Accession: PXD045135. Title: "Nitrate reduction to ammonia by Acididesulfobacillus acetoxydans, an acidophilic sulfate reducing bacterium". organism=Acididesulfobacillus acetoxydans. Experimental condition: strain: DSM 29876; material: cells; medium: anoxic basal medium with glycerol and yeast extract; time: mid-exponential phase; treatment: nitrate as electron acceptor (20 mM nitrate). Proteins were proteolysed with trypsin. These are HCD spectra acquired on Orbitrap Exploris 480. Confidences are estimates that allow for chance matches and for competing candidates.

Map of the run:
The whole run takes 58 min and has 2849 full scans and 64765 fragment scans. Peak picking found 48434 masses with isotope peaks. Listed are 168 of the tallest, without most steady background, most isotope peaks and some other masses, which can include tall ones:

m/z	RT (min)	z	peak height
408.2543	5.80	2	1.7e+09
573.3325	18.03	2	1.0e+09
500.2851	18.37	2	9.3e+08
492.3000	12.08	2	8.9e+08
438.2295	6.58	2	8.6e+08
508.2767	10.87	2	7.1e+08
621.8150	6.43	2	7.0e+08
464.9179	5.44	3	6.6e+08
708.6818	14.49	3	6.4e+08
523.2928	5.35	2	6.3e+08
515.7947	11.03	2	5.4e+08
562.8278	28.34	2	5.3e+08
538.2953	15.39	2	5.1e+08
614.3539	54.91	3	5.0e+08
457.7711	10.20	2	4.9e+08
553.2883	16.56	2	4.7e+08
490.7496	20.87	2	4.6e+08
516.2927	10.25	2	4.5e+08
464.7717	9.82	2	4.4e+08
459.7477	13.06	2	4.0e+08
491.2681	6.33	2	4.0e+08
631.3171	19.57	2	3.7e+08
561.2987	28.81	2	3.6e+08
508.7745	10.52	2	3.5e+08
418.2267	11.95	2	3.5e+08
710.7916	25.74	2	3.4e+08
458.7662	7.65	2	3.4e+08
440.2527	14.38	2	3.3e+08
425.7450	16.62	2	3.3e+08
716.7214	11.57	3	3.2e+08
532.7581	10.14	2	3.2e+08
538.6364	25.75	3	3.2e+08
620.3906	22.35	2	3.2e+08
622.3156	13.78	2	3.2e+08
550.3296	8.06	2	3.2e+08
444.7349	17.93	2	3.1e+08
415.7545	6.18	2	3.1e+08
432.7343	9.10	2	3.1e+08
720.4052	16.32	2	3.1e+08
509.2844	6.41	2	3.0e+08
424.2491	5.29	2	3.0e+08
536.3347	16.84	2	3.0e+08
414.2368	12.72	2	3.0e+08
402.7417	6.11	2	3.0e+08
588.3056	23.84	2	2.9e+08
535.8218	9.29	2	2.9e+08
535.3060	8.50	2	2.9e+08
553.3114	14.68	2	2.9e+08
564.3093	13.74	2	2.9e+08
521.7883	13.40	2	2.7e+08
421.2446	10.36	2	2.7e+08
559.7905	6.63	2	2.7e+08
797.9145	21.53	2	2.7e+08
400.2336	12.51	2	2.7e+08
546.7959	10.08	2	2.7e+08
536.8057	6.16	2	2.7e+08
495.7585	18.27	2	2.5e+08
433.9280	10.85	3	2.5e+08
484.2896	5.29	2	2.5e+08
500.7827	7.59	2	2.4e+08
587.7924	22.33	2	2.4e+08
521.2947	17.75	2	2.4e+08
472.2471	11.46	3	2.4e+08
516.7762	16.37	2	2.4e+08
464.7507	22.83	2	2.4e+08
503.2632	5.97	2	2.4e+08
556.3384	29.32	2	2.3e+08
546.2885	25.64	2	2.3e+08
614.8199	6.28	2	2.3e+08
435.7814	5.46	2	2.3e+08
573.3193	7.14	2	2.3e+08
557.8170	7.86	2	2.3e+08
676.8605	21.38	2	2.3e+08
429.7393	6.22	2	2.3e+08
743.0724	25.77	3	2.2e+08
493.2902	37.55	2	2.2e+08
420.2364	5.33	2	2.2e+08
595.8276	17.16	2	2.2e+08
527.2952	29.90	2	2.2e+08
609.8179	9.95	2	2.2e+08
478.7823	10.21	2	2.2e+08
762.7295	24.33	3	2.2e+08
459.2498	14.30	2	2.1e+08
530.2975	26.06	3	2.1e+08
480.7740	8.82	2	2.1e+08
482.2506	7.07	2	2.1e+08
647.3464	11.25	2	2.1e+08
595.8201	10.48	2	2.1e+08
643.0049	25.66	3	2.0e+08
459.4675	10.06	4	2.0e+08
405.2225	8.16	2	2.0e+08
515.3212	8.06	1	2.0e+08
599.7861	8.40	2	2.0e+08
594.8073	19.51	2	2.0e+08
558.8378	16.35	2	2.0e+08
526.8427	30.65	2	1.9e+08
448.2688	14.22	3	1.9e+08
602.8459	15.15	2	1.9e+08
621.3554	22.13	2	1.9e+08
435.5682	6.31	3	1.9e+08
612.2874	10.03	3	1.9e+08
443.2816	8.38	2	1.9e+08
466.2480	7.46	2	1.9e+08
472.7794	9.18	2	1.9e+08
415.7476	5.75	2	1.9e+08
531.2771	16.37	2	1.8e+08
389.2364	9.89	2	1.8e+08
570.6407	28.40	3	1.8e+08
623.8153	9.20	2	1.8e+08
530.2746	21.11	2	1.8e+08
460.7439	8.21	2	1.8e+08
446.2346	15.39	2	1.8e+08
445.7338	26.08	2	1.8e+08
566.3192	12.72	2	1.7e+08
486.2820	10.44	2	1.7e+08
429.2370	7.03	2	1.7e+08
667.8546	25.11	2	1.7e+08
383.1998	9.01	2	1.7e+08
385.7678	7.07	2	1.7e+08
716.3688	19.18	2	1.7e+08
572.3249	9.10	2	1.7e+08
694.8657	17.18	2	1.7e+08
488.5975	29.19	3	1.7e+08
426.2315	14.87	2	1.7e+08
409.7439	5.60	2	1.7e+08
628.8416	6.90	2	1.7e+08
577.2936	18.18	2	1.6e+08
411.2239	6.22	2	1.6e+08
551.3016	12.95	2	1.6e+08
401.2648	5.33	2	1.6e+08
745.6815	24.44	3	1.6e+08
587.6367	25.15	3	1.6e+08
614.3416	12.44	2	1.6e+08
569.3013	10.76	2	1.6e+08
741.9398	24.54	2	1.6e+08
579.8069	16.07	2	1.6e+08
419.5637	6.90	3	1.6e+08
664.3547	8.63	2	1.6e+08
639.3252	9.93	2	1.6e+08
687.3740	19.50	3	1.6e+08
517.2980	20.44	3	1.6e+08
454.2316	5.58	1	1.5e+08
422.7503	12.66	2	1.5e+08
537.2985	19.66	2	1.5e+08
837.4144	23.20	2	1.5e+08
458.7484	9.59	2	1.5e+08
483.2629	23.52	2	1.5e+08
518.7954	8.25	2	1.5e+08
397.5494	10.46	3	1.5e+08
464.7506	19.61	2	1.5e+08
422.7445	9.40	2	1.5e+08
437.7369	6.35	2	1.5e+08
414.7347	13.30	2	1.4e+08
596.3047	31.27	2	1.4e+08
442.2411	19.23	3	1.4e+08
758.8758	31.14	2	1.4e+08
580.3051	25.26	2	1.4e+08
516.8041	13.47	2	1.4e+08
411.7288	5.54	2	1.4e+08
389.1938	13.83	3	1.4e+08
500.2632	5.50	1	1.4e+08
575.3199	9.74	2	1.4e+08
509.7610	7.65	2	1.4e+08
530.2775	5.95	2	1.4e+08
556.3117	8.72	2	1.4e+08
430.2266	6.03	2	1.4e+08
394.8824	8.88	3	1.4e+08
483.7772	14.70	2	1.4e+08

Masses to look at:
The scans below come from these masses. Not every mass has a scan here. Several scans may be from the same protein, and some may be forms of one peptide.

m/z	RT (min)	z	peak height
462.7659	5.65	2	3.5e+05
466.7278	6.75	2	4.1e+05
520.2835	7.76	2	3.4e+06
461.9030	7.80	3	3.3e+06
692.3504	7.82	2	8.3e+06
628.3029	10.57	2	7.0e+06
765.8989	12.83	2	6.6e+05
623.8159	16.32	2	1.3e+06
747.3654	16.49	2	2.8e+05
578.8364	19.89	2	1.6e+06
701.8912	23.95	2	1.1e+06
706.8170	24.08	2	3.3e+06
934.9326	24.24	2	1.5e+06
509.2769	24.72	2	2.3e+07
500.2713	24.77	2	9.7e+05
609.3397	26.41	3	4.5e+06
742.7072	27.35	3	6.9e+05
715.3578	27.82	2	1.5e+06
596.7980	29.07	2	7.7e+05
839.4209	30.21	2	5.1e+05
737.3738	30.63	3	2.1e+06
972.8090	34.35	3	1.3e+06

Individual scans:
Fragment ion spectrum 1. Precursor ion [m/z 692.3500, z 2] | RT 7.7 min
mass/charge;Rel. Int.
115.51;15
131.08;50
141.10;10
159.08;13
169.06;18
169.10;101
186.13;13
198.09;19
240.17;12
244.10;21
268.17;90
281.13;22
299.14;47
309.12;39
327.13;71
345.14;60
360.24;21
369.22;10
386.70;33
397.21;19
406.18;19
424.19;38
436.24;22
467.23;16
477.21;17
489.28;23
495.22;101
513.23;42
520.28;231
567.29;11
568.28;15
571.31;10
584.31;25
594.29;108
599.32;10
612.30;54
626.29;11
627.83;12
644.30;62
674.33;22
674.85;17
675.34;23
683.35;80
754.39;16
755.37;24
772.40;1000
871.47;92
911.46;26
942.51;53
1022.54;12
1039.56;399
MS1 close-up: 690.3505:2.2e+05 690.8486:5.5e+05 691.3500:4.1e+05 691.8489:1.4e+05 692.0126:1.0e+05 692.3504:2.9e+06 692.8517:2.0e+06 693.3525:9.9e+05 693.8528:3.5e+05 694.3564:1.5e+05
Shortlist:
- EGGTPAVPGEEGRK [99%]
Peak assignments:
141.10  internal-PA-28
159.08  a2
169.06  b2-18
169.10  internal-PA
244.10  b3
268.17  internal-PAV
327.13  b4-18
345.14  b4
360.24  y3
369.22  internal-TPAV
386.70  y7(2+)
424.19  b5-18
436.24  y8(2+)
489.28  y4
495.22  b6-18
513.23  b6
520.28  y10(2+)
584.31  a7
594.29  b7-18
599.32  y12(2+)
612.30  b7
626.29  internal-PGEEGR
627.83  y13(2+)
675.34  y6
683.35  p-18(2+)
754.39  y7-18
755.37  y7-17
772.40  y7
871.47  y8
942.51  y9
1022.54  y10-17
1039.56  y10

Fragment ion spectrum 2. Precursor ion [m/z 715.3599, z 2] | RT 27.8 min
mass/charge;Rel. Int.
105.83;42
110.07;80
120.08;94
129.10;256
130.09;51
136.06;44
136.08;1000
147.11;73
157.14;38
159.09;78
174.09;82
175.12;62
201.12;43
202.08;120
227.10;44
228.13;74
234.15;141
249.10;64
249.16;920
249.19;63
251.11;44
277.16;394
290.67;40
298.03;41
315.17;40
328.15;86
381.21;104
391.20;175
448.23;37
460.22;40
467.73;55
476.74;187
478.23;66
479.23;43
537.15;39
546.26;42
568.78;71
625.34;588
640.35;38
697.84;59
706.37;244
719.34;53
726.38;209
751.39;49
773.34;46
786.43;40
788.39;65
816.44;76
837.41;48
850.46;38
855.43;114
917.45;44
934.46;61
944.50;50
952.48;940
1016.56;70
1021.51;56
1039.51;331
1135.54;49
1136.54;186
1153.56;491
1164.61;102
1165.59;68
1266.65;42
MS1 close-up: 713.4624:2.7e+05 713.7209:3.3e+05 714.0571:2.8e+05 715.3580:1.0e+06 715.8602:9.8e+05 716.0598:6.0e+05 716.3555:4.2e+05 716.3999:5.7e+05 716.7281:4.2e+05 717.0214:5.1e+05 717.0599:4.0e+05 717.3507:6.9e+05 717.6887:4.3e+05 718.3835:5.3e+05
Shortlist:
- YLNSPETPFFSK [99%]
Peak assignments:
120.08  immonium F
129.10  y1-18
130.09  y1-17
136.08  immonium Y
147.11  y1
174.09  internal-NS-28
202.08  internal-NS
227.10  internal-PE
228.13  internal-LN
234.15  y2
249.16  a2
277.16  b2
315.17  internal-LNS
328.15  internal-PET
381.21  y3
391.20  b3
460.22  b4-18
467.73  y8-18(2+)
476.74  y8(2+)
478.23  b4
479.23  internal-PFFS
625.34  y5
719.34  internal-PETPFF
726.38  y6
837.41  y7-18
855.43  y7
934.46  y8-18
952.48  y8
1021.51  y9-18
1039.51  y9
1135.54  y10-18
1153.56  y10
1266.65  y11

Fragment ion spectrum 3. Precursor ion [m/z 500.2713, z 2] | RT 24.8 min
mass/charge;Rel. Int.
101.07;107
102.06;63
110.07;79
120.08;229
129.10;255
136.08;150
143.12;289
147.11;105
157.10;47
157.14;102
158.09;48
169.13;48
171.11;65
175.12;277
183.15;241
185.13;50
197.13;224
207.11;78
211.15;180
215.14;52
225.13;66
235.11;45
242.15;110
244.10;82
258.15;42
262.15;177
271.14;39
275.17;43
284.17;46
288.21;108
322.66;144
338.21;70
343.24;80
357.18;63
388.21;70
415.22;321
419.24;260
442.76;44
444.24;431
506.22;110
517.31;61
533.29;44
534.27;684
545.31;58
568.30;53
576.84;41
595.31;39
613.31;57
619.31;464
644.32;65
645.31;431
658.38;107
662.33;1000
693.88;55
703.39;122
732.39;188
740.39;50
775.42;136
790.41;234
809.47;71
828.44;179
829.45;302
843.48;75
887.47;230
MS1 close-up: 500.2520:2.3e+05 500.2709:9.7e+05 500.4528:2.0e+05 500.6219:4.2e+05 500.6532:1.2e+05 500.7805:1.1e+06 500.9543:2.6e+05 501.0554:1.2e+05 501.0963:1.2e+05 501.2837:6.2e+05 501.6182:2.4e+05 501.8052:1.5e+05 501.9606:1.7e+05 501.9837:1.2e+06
Shortlist:
- [-18.0106]-EIIQDMIR [70%]
Peak assignments:
101.07  immonium Q
102.06  immonium E
158.09  y1-17
175.12  y1
197.13  a2
207.11  b2-18
225.13  b2
288.21  y2
322.66  y5-18(2+)
338.21  b3
357.18  internal-IQD
388.21  y6(2+)
419.24  y3
534.27  y4
644.32  y5-18
645.31  y5-17
662.33  y5
775.42  y6

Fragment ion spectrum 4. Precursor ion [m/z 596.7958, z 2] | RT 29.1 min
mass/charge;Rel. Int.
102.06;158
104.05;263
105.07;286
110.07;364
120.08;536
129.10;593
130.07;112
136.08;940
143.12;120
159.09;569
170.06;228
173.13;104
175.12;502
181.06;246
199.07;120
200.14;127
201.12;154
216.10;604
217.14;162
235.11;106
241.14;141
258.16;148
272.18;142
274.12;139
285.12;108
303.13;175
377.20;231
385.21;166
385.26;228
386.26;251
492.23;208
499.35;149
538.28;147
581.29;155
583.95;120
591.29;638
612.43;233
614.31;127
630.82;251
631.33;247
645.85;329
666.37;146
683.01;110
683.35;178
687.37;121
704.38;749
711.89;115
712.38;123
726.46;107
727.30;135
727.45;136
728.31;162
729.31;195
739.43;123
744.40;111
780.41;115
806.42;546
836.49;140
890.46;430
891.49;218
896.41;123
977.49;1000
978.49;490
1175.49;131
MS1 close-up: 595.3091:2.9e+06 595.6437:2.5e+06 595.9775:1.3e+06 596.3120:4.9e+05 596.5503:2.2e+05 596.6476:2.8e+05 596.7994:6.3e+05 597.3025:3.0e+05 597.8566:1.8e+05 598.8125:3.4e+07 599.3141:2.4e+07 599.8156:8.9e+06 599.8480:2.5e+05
Shortlist:
- SQSWIVDAMR [99%]
Peak assignments:
104.05  immonium M
159.09  immonium W
175.12  y1
199.07  b2-17
216.10  b2
285.12  b3-18
303.13  b3
377.20  y3
492.23  y4
591.29  y5
683.35  b6-18
704.38  y6
890.46  y7
977.49  y8

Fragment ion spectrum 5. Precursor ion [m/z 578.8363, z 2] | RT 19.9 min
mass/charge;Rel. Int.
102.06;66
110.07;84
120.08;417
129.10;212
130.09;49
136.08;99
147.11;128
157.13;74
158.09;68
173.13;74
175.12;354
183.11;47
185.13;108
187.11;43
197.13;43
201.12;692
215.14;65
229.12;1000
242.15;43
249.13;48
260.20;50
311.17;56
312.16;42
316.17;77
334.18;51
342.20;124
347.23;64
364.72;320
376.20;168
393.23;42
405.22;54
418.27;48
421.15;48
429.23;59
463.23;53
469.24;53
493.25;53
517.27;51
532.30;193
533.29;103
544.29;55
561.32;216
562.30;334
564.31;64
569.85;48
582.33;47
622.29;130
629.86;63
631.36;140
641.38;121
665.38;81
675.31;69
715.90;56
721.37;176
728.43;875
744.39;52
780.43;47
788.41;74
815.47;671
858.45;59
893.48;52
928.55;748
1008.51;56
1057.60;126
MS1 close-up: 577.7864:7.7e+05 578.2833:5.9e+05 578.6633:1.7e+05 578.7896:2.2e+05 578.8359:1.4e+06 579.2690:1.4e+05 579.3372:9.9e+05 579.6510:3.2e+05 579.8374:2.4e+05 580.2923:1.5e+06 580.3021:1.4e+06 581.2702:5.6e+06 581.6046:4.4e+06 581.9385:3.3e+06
Shortlist:
- VELSPVNASLK [99%]
Peak assignments:
102.06  immonium E
129.10  y1-18
130.09  y1-17
147.11  y1
197.13  internal-PV
201.12  a2
229.12  b2
260.20  y2
311.17  internal-PVN
342.20  b3
347.23  y3
364.72  y7(2+)
418.27  y4
429.23  b4
469.24  internal-PVNAS
582.33  internal-PVNASL
728.43  y7
815.47  y8
928.55  y9
1057.60  y10

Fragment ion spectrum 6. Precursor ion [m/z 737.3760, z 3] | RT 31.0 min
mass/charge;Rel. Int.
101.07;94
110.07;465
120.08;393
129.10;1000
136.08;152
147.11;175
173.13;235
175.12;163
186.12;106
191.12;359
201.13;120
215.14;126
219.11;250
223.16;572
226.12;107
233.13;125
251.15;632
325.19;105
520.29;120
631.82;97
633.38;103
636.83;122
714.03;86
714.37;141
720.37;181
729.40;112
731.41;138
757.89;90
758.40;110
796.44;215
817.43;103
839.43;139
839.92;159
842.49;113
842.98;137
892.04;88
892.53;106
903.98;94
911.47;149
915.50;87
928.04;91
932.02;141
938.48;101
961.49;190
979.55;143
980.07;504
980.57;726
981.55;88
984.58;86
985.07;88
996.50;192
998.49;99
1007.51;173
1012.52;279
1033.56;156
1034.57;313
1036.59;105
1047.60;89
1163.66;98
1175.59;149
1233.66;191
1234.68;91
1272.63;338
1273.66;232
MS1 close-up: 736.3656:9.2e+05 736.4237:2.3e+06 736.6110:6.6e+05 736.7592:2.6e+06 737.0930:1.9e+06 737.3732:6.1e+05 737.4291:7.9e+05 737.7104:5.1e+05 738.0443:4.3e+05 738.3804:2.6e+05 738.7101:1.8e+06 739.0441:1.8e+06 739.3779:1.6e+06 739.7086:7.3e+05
Shortlist:
- AFADKYGGKPYTDYLTMLR [99%]
Peak assignments:
120.08  immonium F
136.08  immonium Y
175.12  y1
191.12  a2
219.11  b2
520.29  y4
633.38  y5
636.83  y10(2+)
720.37  y12-18(2+)
757.89  y13(2+)
758.40  y13(2+) isotope
796.44  y6
839.43  y14(2+)
839.92  y14(2+) isotope
911.47  y7
938.48  b9
996.50  y17(2+)
1012.52  y8
1175.59  y9
1272.63  y10

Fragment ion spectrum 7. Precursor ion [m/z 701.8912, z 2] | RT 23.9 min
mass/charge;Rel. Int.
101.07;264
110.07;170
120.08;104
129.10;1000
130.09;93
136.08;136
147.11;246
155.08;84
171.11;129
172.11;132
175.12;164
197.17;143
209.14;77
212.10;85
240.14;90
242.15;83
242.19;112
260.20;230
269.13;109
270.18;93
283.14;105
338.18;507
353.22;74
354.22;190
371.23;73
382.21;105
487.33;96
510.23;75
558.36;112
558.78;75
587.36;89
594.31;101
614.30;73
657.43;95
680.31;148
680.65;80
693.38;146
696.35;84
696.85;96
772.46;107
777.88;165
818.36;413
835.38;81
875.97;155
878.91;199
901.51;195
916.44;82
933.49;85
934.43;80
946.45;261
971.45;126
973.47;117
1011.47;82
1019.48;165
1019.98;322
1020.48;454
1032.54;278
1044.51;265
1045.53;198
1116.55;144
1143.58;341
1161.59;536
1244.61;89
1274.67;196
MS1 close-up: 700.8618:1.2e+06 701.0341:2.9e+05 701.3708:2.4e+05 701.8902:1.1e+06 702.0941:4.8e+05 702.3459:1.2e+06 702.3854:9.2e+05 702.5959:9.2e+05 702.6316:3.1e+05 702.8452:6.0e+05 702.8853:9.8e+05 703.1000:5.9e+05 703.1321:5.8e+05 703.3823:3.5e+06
Shortlist:
- KIEMEDVAGAVIK [99%]
Peak assignments:
129.10  y1-18
130.09  y1-17
147.11  y1
242.19  b2
260.20  y2
353.22  b3-18
371.23  b3
487.33  y5
558.36  y6
657.43  y7
693.38  p-17(2+)
772.46  y8
901.51  y9
916.44  b8
973.47  b9
1032.54  y10
1044.51  b10
1143.58  b11
1161.59  y11
1274.67  y12
Apparently also in the isolation window: GGPGLGSIQPGQSDYFQAVKGGGHGDYR (4+, m/z 702.09): y1 175.12, b3 212.10, b4 269.13, y2 338.18, b5 382.21, y4 510.23, y8 818.36, y9 946.45, y12 1244.61

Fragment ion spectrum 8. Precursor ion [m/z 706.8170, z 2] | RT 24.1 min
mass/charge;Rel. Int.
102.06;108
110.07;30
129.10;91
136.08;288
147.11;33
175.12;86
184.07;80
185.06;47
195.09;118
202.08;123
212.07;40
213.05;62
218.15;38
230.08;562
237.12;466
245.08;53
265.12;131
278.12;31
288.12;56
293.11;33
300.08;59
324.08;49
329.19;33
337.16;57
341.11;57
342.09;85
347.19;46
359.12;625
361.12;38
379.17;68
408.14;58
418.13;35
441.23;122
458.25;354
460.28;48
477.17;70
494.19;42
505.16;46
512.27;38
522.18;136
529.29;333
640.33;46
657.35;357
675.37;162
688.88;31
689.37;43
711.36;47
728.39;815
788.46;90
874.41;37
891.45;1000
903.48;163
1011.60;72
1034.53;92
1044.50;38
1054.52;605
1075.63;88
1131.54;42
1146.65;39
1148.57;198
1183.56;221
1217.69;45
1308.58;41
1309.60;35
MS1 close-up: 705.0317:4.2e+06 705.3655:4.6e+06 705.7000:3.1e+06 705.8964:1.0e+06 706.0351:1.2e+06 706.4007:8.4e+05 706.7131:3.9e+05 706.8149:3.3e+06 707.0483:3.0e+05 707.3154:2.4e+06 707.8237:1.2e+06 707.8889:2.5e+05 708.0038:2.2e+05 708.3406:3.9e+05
Shortlist:
- NDEYYAQAPWR [99%]
Peak assignments:
102.06  immonium E
136.08  immonium Y
175.12  y1
202.08  a2
212.07  b2-18
213.05  b2-17
230.08  b2
245.08  internal-DE
293.11  internal-EY
341.11  b3-18
342.09  b3-17
359.12  b3
408.14  internal-DEY
441.23  y3-17
458.25  y3
494.19  a4
505.16  b4-17
512.27  y4-17
522.18  b4
529.29  y4
640.33  y5-17
657.35  y5
711.36  y6-17
728.39  y6
891.45  y7
1054.52  y8
1183.56  y9
Apparently also in the isolation window: TYNMDISQIEAK (2+, m/z 706.84): y1 147.11, y2 218.15, b2 265.12, y3 347.19, y4 460.28, y6 675.37, y7 788.46, y8 903.48, y10 1148.57

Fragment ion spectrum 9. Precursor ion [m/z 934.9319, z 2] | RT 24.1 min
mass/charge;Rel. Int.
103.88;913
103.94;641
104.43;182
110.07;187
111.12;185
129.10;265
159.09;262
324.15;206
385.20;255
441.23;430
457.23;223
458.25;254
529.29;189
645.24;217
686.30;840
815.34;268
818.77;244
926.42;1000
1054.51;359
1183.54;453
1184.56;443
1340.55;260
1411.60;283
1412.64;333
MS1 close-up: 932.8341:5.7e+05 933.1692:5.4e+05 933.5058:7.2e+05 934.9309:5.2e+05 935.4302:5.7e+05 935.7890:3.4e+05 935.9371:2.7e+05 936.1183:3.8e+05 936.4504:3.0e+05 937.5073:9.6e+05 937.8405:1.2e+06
Against scan 8, this peptide measures about 456.23 Da heavier. Recurring here: that scan's y3, y4, y8 and y9. Moved by the same mass: that scan's b2 to 686.30 (b5 here), b3 to 815.34 (b6 here).
Shortlist:
- WNRNDEYYAQAPWR [90%]
Peak assignments:
159.09  immonium W
441.23  y3-17
457.23  b3
458.25  y3
529.29  y4
686.30  b5
815.34  b6
926.42  p-17(2+)
1054.51  y8
1183.54  y9
1340.55  b10
1411.60  b11
1412.64  y11

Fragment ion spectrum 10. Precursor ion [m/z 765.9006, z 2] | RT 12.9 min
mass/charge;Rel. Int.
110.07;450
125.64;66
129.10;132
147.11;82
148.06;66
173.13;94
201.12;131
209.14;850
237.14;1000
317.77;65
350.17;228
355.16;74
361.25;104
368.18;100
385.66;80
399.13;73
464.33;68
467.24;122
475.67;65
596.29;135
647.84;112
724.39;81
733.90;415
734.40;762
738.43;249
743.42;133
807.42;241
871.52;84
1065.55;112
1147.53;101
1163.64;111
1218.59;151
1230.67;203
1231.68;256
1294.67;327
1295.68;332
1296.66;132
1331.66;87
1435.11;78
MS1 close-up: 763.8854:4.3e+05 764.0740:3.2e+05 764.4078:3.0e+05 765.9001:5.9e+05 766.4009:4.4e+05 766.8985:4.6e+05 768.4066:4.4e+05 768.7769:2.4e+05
Shortlist:
- HVMVEKPMAM[+15.9949]TLK [50%]
- HVMVEKPM[+15.9949]AMTLK [45%]
Peak assignments under the best match:
110.07  immonium H
129.10  y1-18
147.11  y1
209.14  a2
237.14  b2
350.17  b3-18
361.25  y3
368.18  b3
467.24  b4
596.29  b5
647.84  y11(2+)
724.39  b6
733.90  p-64(2+)
743.42  y7-64
807.42  y7
1163.64  y10
1294.67  y11
1295.68  y11 isotope

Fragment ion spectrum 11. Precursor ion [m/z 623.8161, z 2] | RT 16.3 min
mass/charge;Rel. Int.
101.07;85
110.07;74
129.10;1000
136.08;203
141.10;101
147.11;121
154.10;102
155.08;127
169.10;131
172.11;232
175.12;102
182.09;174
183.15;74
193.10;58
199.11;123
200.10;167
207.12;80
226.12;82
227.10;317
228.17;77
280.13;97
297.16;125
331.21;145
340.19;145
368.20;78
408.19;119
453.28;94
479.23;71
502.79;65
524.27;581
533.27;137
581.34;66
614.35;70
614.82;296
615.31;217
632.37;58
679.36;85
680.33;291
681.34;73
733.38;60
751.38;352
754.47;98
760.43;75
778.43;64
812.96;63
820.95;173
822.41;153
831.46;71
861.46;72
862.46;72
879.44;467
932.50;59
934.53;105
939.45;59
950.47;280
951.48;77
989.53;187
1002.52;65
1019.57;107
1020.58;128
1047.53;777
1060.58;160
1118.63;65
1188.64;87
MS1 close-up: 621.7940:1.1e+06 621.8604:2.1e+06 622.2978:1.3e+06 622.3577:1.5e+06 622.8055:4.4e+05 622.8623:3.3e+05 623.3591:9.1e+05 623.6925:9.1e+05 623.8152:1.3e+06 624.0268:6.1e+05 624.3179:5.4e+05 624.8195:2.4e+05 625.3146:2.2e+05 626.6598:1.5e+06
Shortlist:
- QAPAGAAFSDVGR [99%]
Peak assignments:
101.07  a1
141.10  internal-AP-28
169.10  internal-AP
172.11  a2
175.12  y1
182.09  b2-18
200.10  b2
226.12  internal-PAG
280.13  b3-17
297.16  b3
331.21  y3
368.20  b4
408.19  b5-17
479.23  b6-17
524.27  y11(2+)
533.27  y5
614.82  p-18(2+)
615.31  p-17(2+)
680.33  y6
751.38  y7
822.41  y8
879.44  y9
950.47  y10
1047.53  y11

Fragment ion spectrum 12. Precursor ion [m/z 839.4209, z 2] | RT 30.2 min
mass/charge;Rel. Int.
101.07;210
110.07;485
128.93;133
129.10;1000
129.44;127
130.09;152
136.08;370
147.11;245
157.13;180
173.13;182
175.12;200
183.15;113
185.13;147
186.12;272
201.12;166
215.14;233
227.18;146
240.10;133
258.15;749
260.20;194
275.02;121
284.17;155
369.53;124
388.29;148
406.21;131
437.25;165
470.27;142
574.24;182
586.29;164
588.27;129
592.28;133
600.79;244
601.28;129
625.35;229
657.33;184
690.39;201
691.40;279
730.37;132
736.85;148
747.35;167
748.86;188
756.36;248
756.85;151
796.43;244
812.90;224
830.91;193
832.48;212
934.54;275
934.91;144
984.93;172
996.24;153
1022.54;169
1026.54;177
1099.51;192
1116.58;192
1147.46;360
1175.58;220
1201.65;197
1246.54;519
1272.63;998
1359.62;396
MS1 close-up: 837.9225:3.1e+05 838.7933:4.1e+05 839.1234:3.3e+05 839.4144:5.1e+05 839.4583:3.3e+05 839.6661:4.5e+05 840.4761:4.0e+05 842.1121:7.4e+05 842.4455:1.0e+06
Against scan 6, this peptide measures about 532.28 Da lighter. The peaks in common include scan 6's y1, y6, y9 and y10. Shifted by that mass: that scan's b9 to 406.21 (b4 here).
Shortlist:
- YGGKPYTDYLTMLR [90%]
Peak assignments:
136.08  immonium Y
175.12  y1
406.21  b4
796.43  y6
830.91  p-17(2+)
1175.58  y9
1272.63  y10

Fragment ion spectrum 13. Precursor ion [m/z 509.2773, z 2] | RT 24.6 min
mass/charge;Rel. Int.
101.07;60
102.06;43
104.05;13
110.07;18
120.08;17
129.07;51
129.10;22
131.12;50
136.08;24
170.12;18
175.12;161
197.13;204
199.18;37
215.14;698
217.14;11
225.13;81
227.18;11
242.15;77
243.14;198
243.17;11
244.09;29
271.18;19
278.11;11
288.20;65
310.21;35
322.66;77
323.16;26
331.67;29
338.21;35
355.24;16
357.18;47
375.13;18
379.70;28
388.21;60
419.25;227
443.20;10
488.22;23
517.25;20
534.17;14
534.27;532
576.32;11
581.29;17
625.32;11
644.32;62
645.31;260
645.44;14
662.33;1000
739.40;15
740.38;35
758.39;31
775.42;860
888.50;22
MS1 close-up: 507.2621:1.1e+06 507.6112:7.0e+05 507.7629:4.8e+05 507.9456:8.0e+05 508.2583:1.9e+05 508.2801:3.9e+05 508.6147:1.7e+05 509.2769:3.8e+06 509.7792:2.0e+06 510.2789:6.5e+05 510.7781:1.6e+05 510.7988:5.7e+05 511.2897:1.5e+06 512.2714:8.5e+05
Shortlist:
- EIIQDMIR [99%]
Peak assignments:
101.07  immonium Q
102.06  a1
104.05  immonium M
175.12  y1
199.18  internal-II-28
215.14  a2
225.13  b2-18
227.18  internal-II
242.15  internal-IQ
243.14  b2
244.09  internal-QD
271.18  y2-17
288.20  y2
322.66  y5-18(2+)
331.67  y5(2+)
338.21  b3-18
355.24  internal-IIQ
357.18  internal-IQD
375.13  internal-QDM
379.70  y6-17(2+)
388.21  y6(2+)
419.25  y3
488.22  internal-IQDM
517.25  y4-17
534.27  y4
581.29  b5-18
644.32  y5-18
645.31  y5-17
662.33  y5
758.39  y6-17
775.42  y6
888.50  y7

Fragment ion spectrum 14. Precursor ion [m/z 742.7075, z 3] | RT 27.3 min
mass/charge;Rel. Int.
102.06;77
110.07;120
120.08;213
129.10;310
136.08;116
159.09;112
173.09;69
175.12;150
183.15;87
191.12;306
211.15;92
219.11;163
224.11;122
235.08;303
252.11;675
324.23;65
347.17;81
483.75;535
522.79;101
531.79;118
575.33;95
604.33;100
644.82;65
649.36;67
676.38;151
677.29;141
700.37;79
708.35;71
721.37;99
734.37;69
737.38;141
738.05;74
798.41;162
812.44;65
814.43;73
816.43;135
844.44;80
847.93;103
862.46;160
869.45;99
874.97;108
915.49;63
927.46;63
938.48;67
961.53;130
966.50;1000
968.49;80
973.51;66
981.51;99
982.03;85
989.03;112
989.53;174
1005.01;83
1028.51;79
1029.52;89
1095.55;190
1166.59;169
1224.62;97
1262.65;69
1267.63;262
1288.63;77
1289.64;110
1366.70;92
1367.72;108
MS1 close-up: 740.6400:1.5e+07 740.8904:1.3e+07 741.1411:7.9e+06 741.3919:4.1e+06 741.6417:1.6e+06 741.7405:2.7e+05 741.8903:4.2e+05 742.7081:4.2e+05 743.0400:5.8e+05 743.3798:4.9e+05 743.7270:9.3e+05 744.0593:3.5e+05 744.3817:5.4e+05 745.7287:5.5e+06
Against scan 6, the neutral mass is about 15.99 Da heavier. Shared peaks include that scan's b2, b9 and y1. Shifted by that mass, divided by the ion's charge: scan 6's y6 to 812.44, y7 to 927.46, y8 to 1028.51, y10 to 1288.63, y10(2+) to 644.82.
Shortlist:
- AFADKYGGKPYTDYLTM[+15.9949]LR [90%]
Peak assignments:
120.08  immonium F
136.08  immonium Y
175.12  y1
191.12  a2
219.11  b2
644.82  y10(2+)
649.36  y5
721.37  p-64(3+)
737.38  y12(2+)
812.44  y6
927.46  y7
938.48  b9
1028.51  y8
1288.63  y10
1289.64  y10 isotope
Apparently also in the isolation window: NHPLLTWVTAEPAGHNAMLR (3+, m/z 743.39): b2 252.11, b5 575.33, y5 604.33, b6 676.38, y7 798.41, b7 862.46, b8 961.53, y9 966.50, y10 1095.55, y11 1166.59, y12 1267.63, y13 1366.70

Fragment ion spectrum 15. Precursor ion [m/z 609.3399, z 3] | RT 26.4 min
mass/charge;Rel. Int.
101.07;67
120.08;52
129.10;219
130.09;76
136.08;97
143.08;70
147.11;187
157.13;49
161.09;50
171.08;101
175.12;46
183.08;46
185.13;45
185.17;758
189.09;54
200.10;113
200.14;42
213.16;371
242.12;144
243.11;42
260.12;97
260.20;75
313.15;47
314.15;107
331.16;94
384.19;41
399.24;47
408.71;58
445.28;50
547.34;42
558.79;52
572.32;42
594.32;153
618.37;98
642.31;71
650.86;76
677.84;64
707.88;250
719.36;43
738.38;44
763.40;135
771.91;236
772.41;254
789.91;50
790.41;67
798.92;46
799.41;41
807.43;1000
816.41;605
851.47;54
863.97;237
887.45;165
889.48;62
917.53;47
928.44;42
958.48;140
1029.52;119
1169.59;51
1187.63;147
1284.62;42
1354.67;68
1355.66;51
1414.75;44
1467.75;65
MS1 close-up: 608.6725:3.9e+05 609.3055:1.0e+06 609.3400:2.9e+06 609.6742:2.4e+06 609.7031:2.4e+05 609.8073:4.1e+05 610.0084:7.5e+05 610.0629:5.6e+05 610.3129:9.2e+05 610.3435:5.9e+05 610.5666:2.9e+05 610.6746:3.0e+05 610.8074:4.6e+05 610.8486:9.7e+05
Shortlist:
- VLAQNIAAERWENAIK [99%]
Peak assignments:
101.07  immonium Q
129.10  y1-18
130.09  y1-17
143.08  internal-AA
147.11  y1
157.13  internal-LA-28
185.13  internal-LA
185.17  a2
200.10  internal-AQ
213.16  b2
260.20  y2
314.15  internal-AQN
445.28  y4
558.79  y9(2+)
594.32  y10(2+)
650.86  y11(2+)
707.88  y12(2+)
763.40  y13-17(2+)
771.91  y13(2+)
772.41  y13(2+) isotope
798.92  y14-17(2+)
807.43  y14(2+)
863.97  y15(2+)
1187.63  y10
1414.75  y12
Apparently also in the isolation window: STAAAPSYFFR (2+, m/z 609.30): y1 175.12, b2 189.09, b3 260.12, b4 331.16, y5 719.36, y6 816.41, y7 887.45, y8 958.48, y9 1029.52

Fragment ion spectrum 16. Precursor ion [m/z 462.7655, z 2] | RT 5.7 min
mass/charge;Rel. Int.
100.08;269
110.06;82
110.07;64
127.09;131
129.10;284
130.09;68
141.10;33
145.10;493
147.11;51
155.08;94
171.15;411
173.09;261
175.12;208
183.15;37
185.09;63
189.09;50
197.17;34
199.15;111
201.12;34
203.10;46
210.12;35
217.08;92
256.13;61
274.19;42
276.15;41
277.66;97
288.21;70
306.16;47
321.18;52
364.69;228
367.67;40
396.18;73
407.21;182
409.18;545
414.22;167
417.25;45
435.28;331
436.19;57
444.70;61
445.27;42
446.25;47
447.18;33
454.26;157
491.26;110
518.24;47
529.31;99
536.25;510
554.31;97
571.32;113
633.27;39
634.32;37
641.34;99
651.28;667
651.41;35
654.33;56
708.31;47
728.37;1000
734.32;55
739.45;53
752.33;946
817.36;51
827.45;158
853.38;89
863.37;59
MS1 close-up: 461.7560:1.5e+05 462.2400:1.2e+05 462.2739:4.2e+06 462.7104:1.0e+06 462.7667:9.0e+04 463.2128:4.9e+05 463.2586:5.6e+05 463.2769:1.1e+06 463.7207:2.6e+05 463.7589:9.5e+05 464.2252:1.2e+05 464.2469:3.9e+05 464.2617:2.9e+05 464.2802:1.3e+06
Shortlist: no confident match

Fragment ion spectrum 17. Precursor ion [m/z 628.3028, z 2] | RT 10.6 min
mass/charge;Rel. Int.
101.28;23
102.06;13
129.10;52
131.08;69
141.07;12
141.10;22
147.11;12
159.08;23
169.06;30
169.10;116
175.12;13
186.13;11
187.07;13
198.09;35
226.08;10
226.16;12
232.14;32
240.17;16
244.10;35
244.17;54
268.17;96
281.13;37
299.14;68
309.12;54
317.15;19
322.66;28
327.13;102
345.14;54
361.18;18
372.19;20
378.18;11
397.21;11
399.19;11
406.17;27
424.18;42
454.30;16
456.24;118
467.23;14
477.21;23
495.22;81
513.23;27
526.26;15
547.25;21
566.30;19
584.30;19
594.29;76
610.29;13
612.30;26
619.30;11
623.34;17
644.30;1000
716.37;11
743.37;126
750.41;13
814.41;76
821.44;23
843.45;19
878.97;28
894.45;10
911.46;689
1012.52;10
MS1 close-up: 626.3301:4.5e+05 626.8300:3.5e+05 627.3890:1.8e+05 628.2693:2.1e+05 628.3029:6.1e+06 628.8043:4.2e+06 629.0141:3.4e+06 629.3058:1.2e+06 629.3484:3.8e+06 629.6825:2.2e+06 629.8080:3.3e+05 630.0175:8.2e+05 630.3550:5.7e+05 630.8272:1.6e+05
Compared with scan 1, the neutral mass is about 128.09 Da lighter. Recurring here: that scan's b3, b4, b6 and b7. Shifted by that mass, divided by the ion's charge: that scan's y3 to 232.14 (y2 here), y4 to 361.18 (y3 here), y6 to 547.25 (y5 here), y7 to 644.30 (y6 here), y7(2+) to 322.66 (y6(2+) here).
Shortlist:
- EGGTPAVPGEEGR [99%]
Peak assignments:
102.06  a1
141.10  internal-PA-28
159.08  a2
169.06  b2-18
169.10  internal-PA
175.12  y1
187.07  b2
226.08  b3-18
232.14  y2
244.10  b3
268.17  internal-PAV
317.15  a4
322.66  y6(2+)
327.13  b4-18
345.14  b4
361.18  y3
372.19  y7(2+)
399.19  y8-17(2+)
424.18  b5-18
456.24  y9(2+)
495.22  b6-18
513.23  b6
526.26  y11-18(2+)
547.25  y5
594.29  b7-18
612.30  b7
619.30  p-18(2+)
644.30  y6
743.37  y7
814.41  y8
911.46  y9
1012.52  y10

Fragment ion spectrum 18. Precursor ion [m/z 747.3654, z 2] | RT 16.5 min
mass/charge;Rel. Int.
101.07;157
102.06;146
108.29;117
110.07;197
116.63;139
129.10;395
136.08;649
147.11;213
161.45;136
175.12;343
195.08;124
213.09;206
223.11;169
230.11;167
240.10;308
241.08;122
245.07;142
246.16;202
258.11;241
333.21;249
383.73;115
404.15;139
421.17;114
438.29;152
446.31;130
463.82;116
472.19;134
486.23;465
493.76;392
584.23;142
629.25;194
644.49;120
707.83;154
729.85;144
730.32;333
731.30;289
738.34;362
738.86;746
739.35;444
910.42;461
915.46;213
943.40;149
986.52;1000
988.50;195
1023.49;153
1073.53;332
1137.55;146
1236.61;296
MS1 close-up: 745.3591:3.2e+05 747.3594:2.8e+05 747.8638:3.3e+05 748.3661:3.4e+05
Shortlist:
- QEYSPAEQDISVK [90%]
Peak assignments:
101.07  a1
102.06  immonium E
129.10  y1-18
136.08  immonium Y
147.11  y1
230.11  a2
240.10  b2-18
241.08  b2-17
258.11  b2
333.21  y3
404.15  b3-17
421.17  b3
493.76  y9(2+)
738.34  p-18(2+)
986.52  y9
1073.53  y10
1236.61  y11

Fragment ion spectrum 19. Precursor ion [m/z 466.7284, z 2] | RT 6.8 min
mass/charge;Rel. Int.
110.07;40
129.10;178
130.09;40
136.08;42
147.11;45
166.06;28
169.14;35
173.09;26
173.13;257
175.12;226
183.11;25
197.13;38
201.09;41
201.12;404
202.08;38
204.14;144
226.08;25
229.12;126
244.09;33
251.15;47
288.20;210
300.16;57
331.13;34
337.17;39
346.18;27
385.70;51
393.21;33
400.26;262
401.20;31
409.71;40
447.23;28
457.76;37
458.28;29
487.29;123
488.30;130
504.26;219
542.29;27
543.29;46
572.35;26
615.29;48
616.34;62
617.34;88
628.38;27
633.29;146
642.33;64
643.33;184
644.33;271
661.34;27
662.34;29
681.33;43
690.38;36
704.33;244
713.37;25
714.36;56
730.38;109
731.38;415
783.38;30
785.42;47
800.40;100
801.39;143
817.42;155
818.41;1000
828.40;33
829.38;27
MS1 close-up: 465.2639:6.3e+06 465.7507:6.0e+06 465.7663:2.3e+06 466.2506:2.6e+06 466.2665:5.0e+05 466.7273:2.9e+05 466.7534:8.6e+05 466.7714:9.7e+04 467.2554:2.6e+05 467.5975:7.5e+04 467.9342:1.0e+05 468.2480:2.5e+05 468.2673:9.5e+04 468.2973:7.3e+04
Shortlist:
- DLAEGTGNR [99%]
Peak assignments:
175.12  y1
201.12  a2
229.12  b2
300.16  b3
346.18  y3
447.23  y4
504.26  y5
615.29  y6-18
633.29  y6
704.33  y7
800.40  y8-17
817.42  y8

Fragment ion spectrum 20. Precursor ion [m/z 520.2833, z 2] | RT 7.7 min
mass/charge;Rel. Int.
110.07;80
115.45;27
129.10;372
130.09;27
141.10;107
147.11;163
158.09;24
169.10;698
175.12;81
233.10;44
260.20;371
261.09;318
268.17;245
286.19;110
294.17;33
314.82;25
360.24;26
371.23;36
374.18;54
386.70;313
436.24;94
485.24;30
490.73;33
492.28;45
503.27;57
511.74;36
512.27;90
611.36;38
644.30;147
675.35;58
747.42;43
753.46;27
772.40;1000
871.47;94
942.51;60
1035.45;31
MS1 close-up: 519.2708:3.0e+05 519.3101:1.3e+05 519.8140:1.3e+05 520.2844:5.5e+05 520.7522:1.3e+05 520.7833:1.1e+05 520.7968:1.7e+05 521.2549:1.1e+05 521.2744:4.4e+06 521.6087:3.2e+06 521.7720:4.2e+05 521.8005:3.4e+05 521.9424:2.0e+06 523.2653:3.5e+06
Compared with scan 1, the neutral mass is about 344.13 Da lighter. Shared peaks include that scan's y6, y7, y7(2+), y8, y8(2+) and y9. Shifted by that mass: that scan's b6 to 169.10 (b2 here), b7 to 268.17 (b3 here).
Shortlist:
- PAVPGEEGRK [99%]
Peak assignments:
129.10  y1-18
130.09  y1-17
141.10  a2
147.11  y1
169.10  b2
268.17  b3
286.19  y2-17
386.70  y7(2+)
436.24  y8(2+)
675.35  y6
772.40  y7
871.47  y8
942.51  y9

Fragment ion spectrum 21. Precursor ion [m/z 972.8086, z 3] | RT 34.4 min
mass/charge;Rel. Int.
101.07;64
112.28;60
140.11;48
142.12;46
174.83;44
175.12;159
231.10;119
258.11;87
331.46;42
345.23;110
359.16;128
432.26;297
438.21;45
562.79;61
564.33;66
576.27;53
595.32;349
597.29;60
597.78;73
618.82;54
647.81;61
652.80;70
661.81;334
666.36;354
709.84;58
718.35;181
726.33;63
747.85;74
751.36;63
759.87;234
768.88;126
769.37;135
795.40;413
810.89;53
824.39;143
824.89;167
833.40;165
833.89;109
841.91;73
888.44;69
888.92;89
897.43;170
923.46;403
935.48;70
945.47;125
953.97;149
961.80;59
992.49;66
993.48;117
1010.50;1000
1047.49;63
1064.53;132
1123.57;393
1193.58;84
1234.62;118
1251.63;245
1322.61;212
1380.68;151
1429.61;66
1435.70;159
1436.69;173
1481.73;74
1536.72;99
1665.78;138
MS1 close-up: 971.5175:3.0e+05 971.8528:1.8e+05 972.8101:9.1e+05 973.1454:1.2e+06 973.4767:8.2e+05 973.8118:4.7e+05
Shortlist:
- NGPNGERPLEEELTEQLSQEAYSGIR [99%]
Peak assignments:
101.07  immonium Q
175.12  y1
231.10  internal-TE
258.11  internal-EQ
345.23  y3
359.16  internal-TEQ
432.26  y4
595.32  y5
597.29  b11(2+)
652.80  b12-18(2+)
661.81  b12(2+)
666.36  y6
709.84  b13-17(2+)
718.35  b13(2+)
759.87  b14-18(2+)
768.88  b14(2+)
795.40  y7
824.39  b15-18(2+)
824.89  b15-17(2+)
833.40  b15(2+)
888.92  b16-17(2+)
897.43  b16(2+)
923.46  y8
935.48  b9
953.97  b17(2+)
992.49  y9-18
993.48  y9-17
1010.50  y9
1047.49  b10-17
1064.53  b10
1123.57  y10
1193.58  b11
1234.62  y11-17
1251.63  y11
1322.61  b12
1380.68  y12
1435.70  b13
1481.73  y13
1536.72  b14
1665.78  b15

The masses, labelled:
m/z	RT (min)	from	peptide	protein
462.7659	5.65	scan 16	no label	-
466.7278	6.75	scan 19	DLAEGTGNR	dnaG
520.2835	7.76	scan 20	PAVPGEEGRK	Myo-inositol 2-dehydrogenase (A0A8S0XAA5)
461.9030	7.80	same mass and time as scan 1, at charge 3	EGGTPAVPGEEGRK	Myo-inositol 2-dehydrogenase (A0A8S0XAA5)
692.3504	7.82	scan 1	EGGTPAVPGEEGRK	Myo-inositol 2-dehydrogenase (A0A8S0XAA5)
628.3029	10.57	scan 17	EGGTPAVPGEEGR	Myo-inositol 2-dehydrogenase (A0A8S0XAA5)
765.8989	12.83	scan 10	HVMVEKPMAM[+15.9949]TLK (site uncertain)	Myo-inositol 2-dehydrogenase (A0A8S0XAA5)
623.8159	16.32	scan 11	QAPAGAAFSDVGR	dnaG
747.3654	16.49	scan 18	QEYSPAEQDISVK	dnaG
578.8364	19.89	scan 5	VELSPVNASLK	CRISPR-associated protein, TM1812 family (A0A8S0VYA6)
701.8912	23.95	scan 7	KIEMEDVAGAVIK	Myo-inositol 2-dehydrogenase (A0A8S0XAA5)
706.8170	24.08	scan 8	NDEYYAQAPWR	Myo-inositol 2-dehydrogenase (A0A8S0XAA5)
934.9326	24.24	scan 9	WNRNDEYYAQAPWR	Myo-inositol 2-dehydrogenase (A0A8S0XAA5)
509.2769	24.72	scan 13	EIIQDMIR	Myo-inositol 2-dehydrogenase (A0A8S0XAA5)
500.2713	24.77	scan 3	[-18.0106]-EIIQDMIR (uncertain)	Myo-inositol 2-dehydrogenase (A0A8S0XAA5), if the peptide is right
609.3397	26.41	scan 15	VLAQNIAAERWENAIK	CRISPR-associated protein, TM1812 family (A0A8S0VYA6)
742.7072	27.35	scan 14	AFADKYGGKPYTDYLTM[+15.9949]LR	Myo-inositol 2-dehydrogenase (A0A8S0XAA5)
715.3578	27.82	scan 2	YLNSPETPFFSK	dnaG
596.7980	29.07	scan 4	SQSWIVDAMR	CRISPR-associated protein, TM1812 family (A0A8S0VYA6)
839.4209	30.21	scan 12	YGGKPYTDYLTMLR	Myo-inositol 2-dehydrogenase (A0A8S0XAA5)
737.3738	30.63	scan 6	AFADKYGGKPYTDYLTMLR	Myo-inositol 2-dehydrogenase (A0A8S0XAA5)
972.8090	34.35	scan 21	NGPNGERPLEEELTEQLSQEAYSGIR	CRISPR-associated protein, TM1812 family (A0A8S0VYA6)

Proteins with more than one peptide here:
- Scans 1, 6, 7, 8, 9, 10, 12, 13, 14, 17 and 20: 10 peptides of Myo-inositol 2-dehydrogenase (DEACI_0262, A0A8S0XAA5). These scans cover residues 49-67, 96-108, 160-173, 214-226, 302-309 and 313-326 of its 354 residues. Scan 3 may belong here too.
- Scans 2, 11, 18 and 19: 4 peptides of DNA primase (dnaG, A0A8S0XDF1). These scans cover residues 233-244, 444-456 and 528-549 of its 618 residues.
- Scans 4, 5, 15 and 21: 4 peptides of CRISPR-associated protein, TM1812 family (DEACI_0123, A0A8S0VYA6). These scans cover residues 66-91, 216-226 and 362-387 of its 603 residues.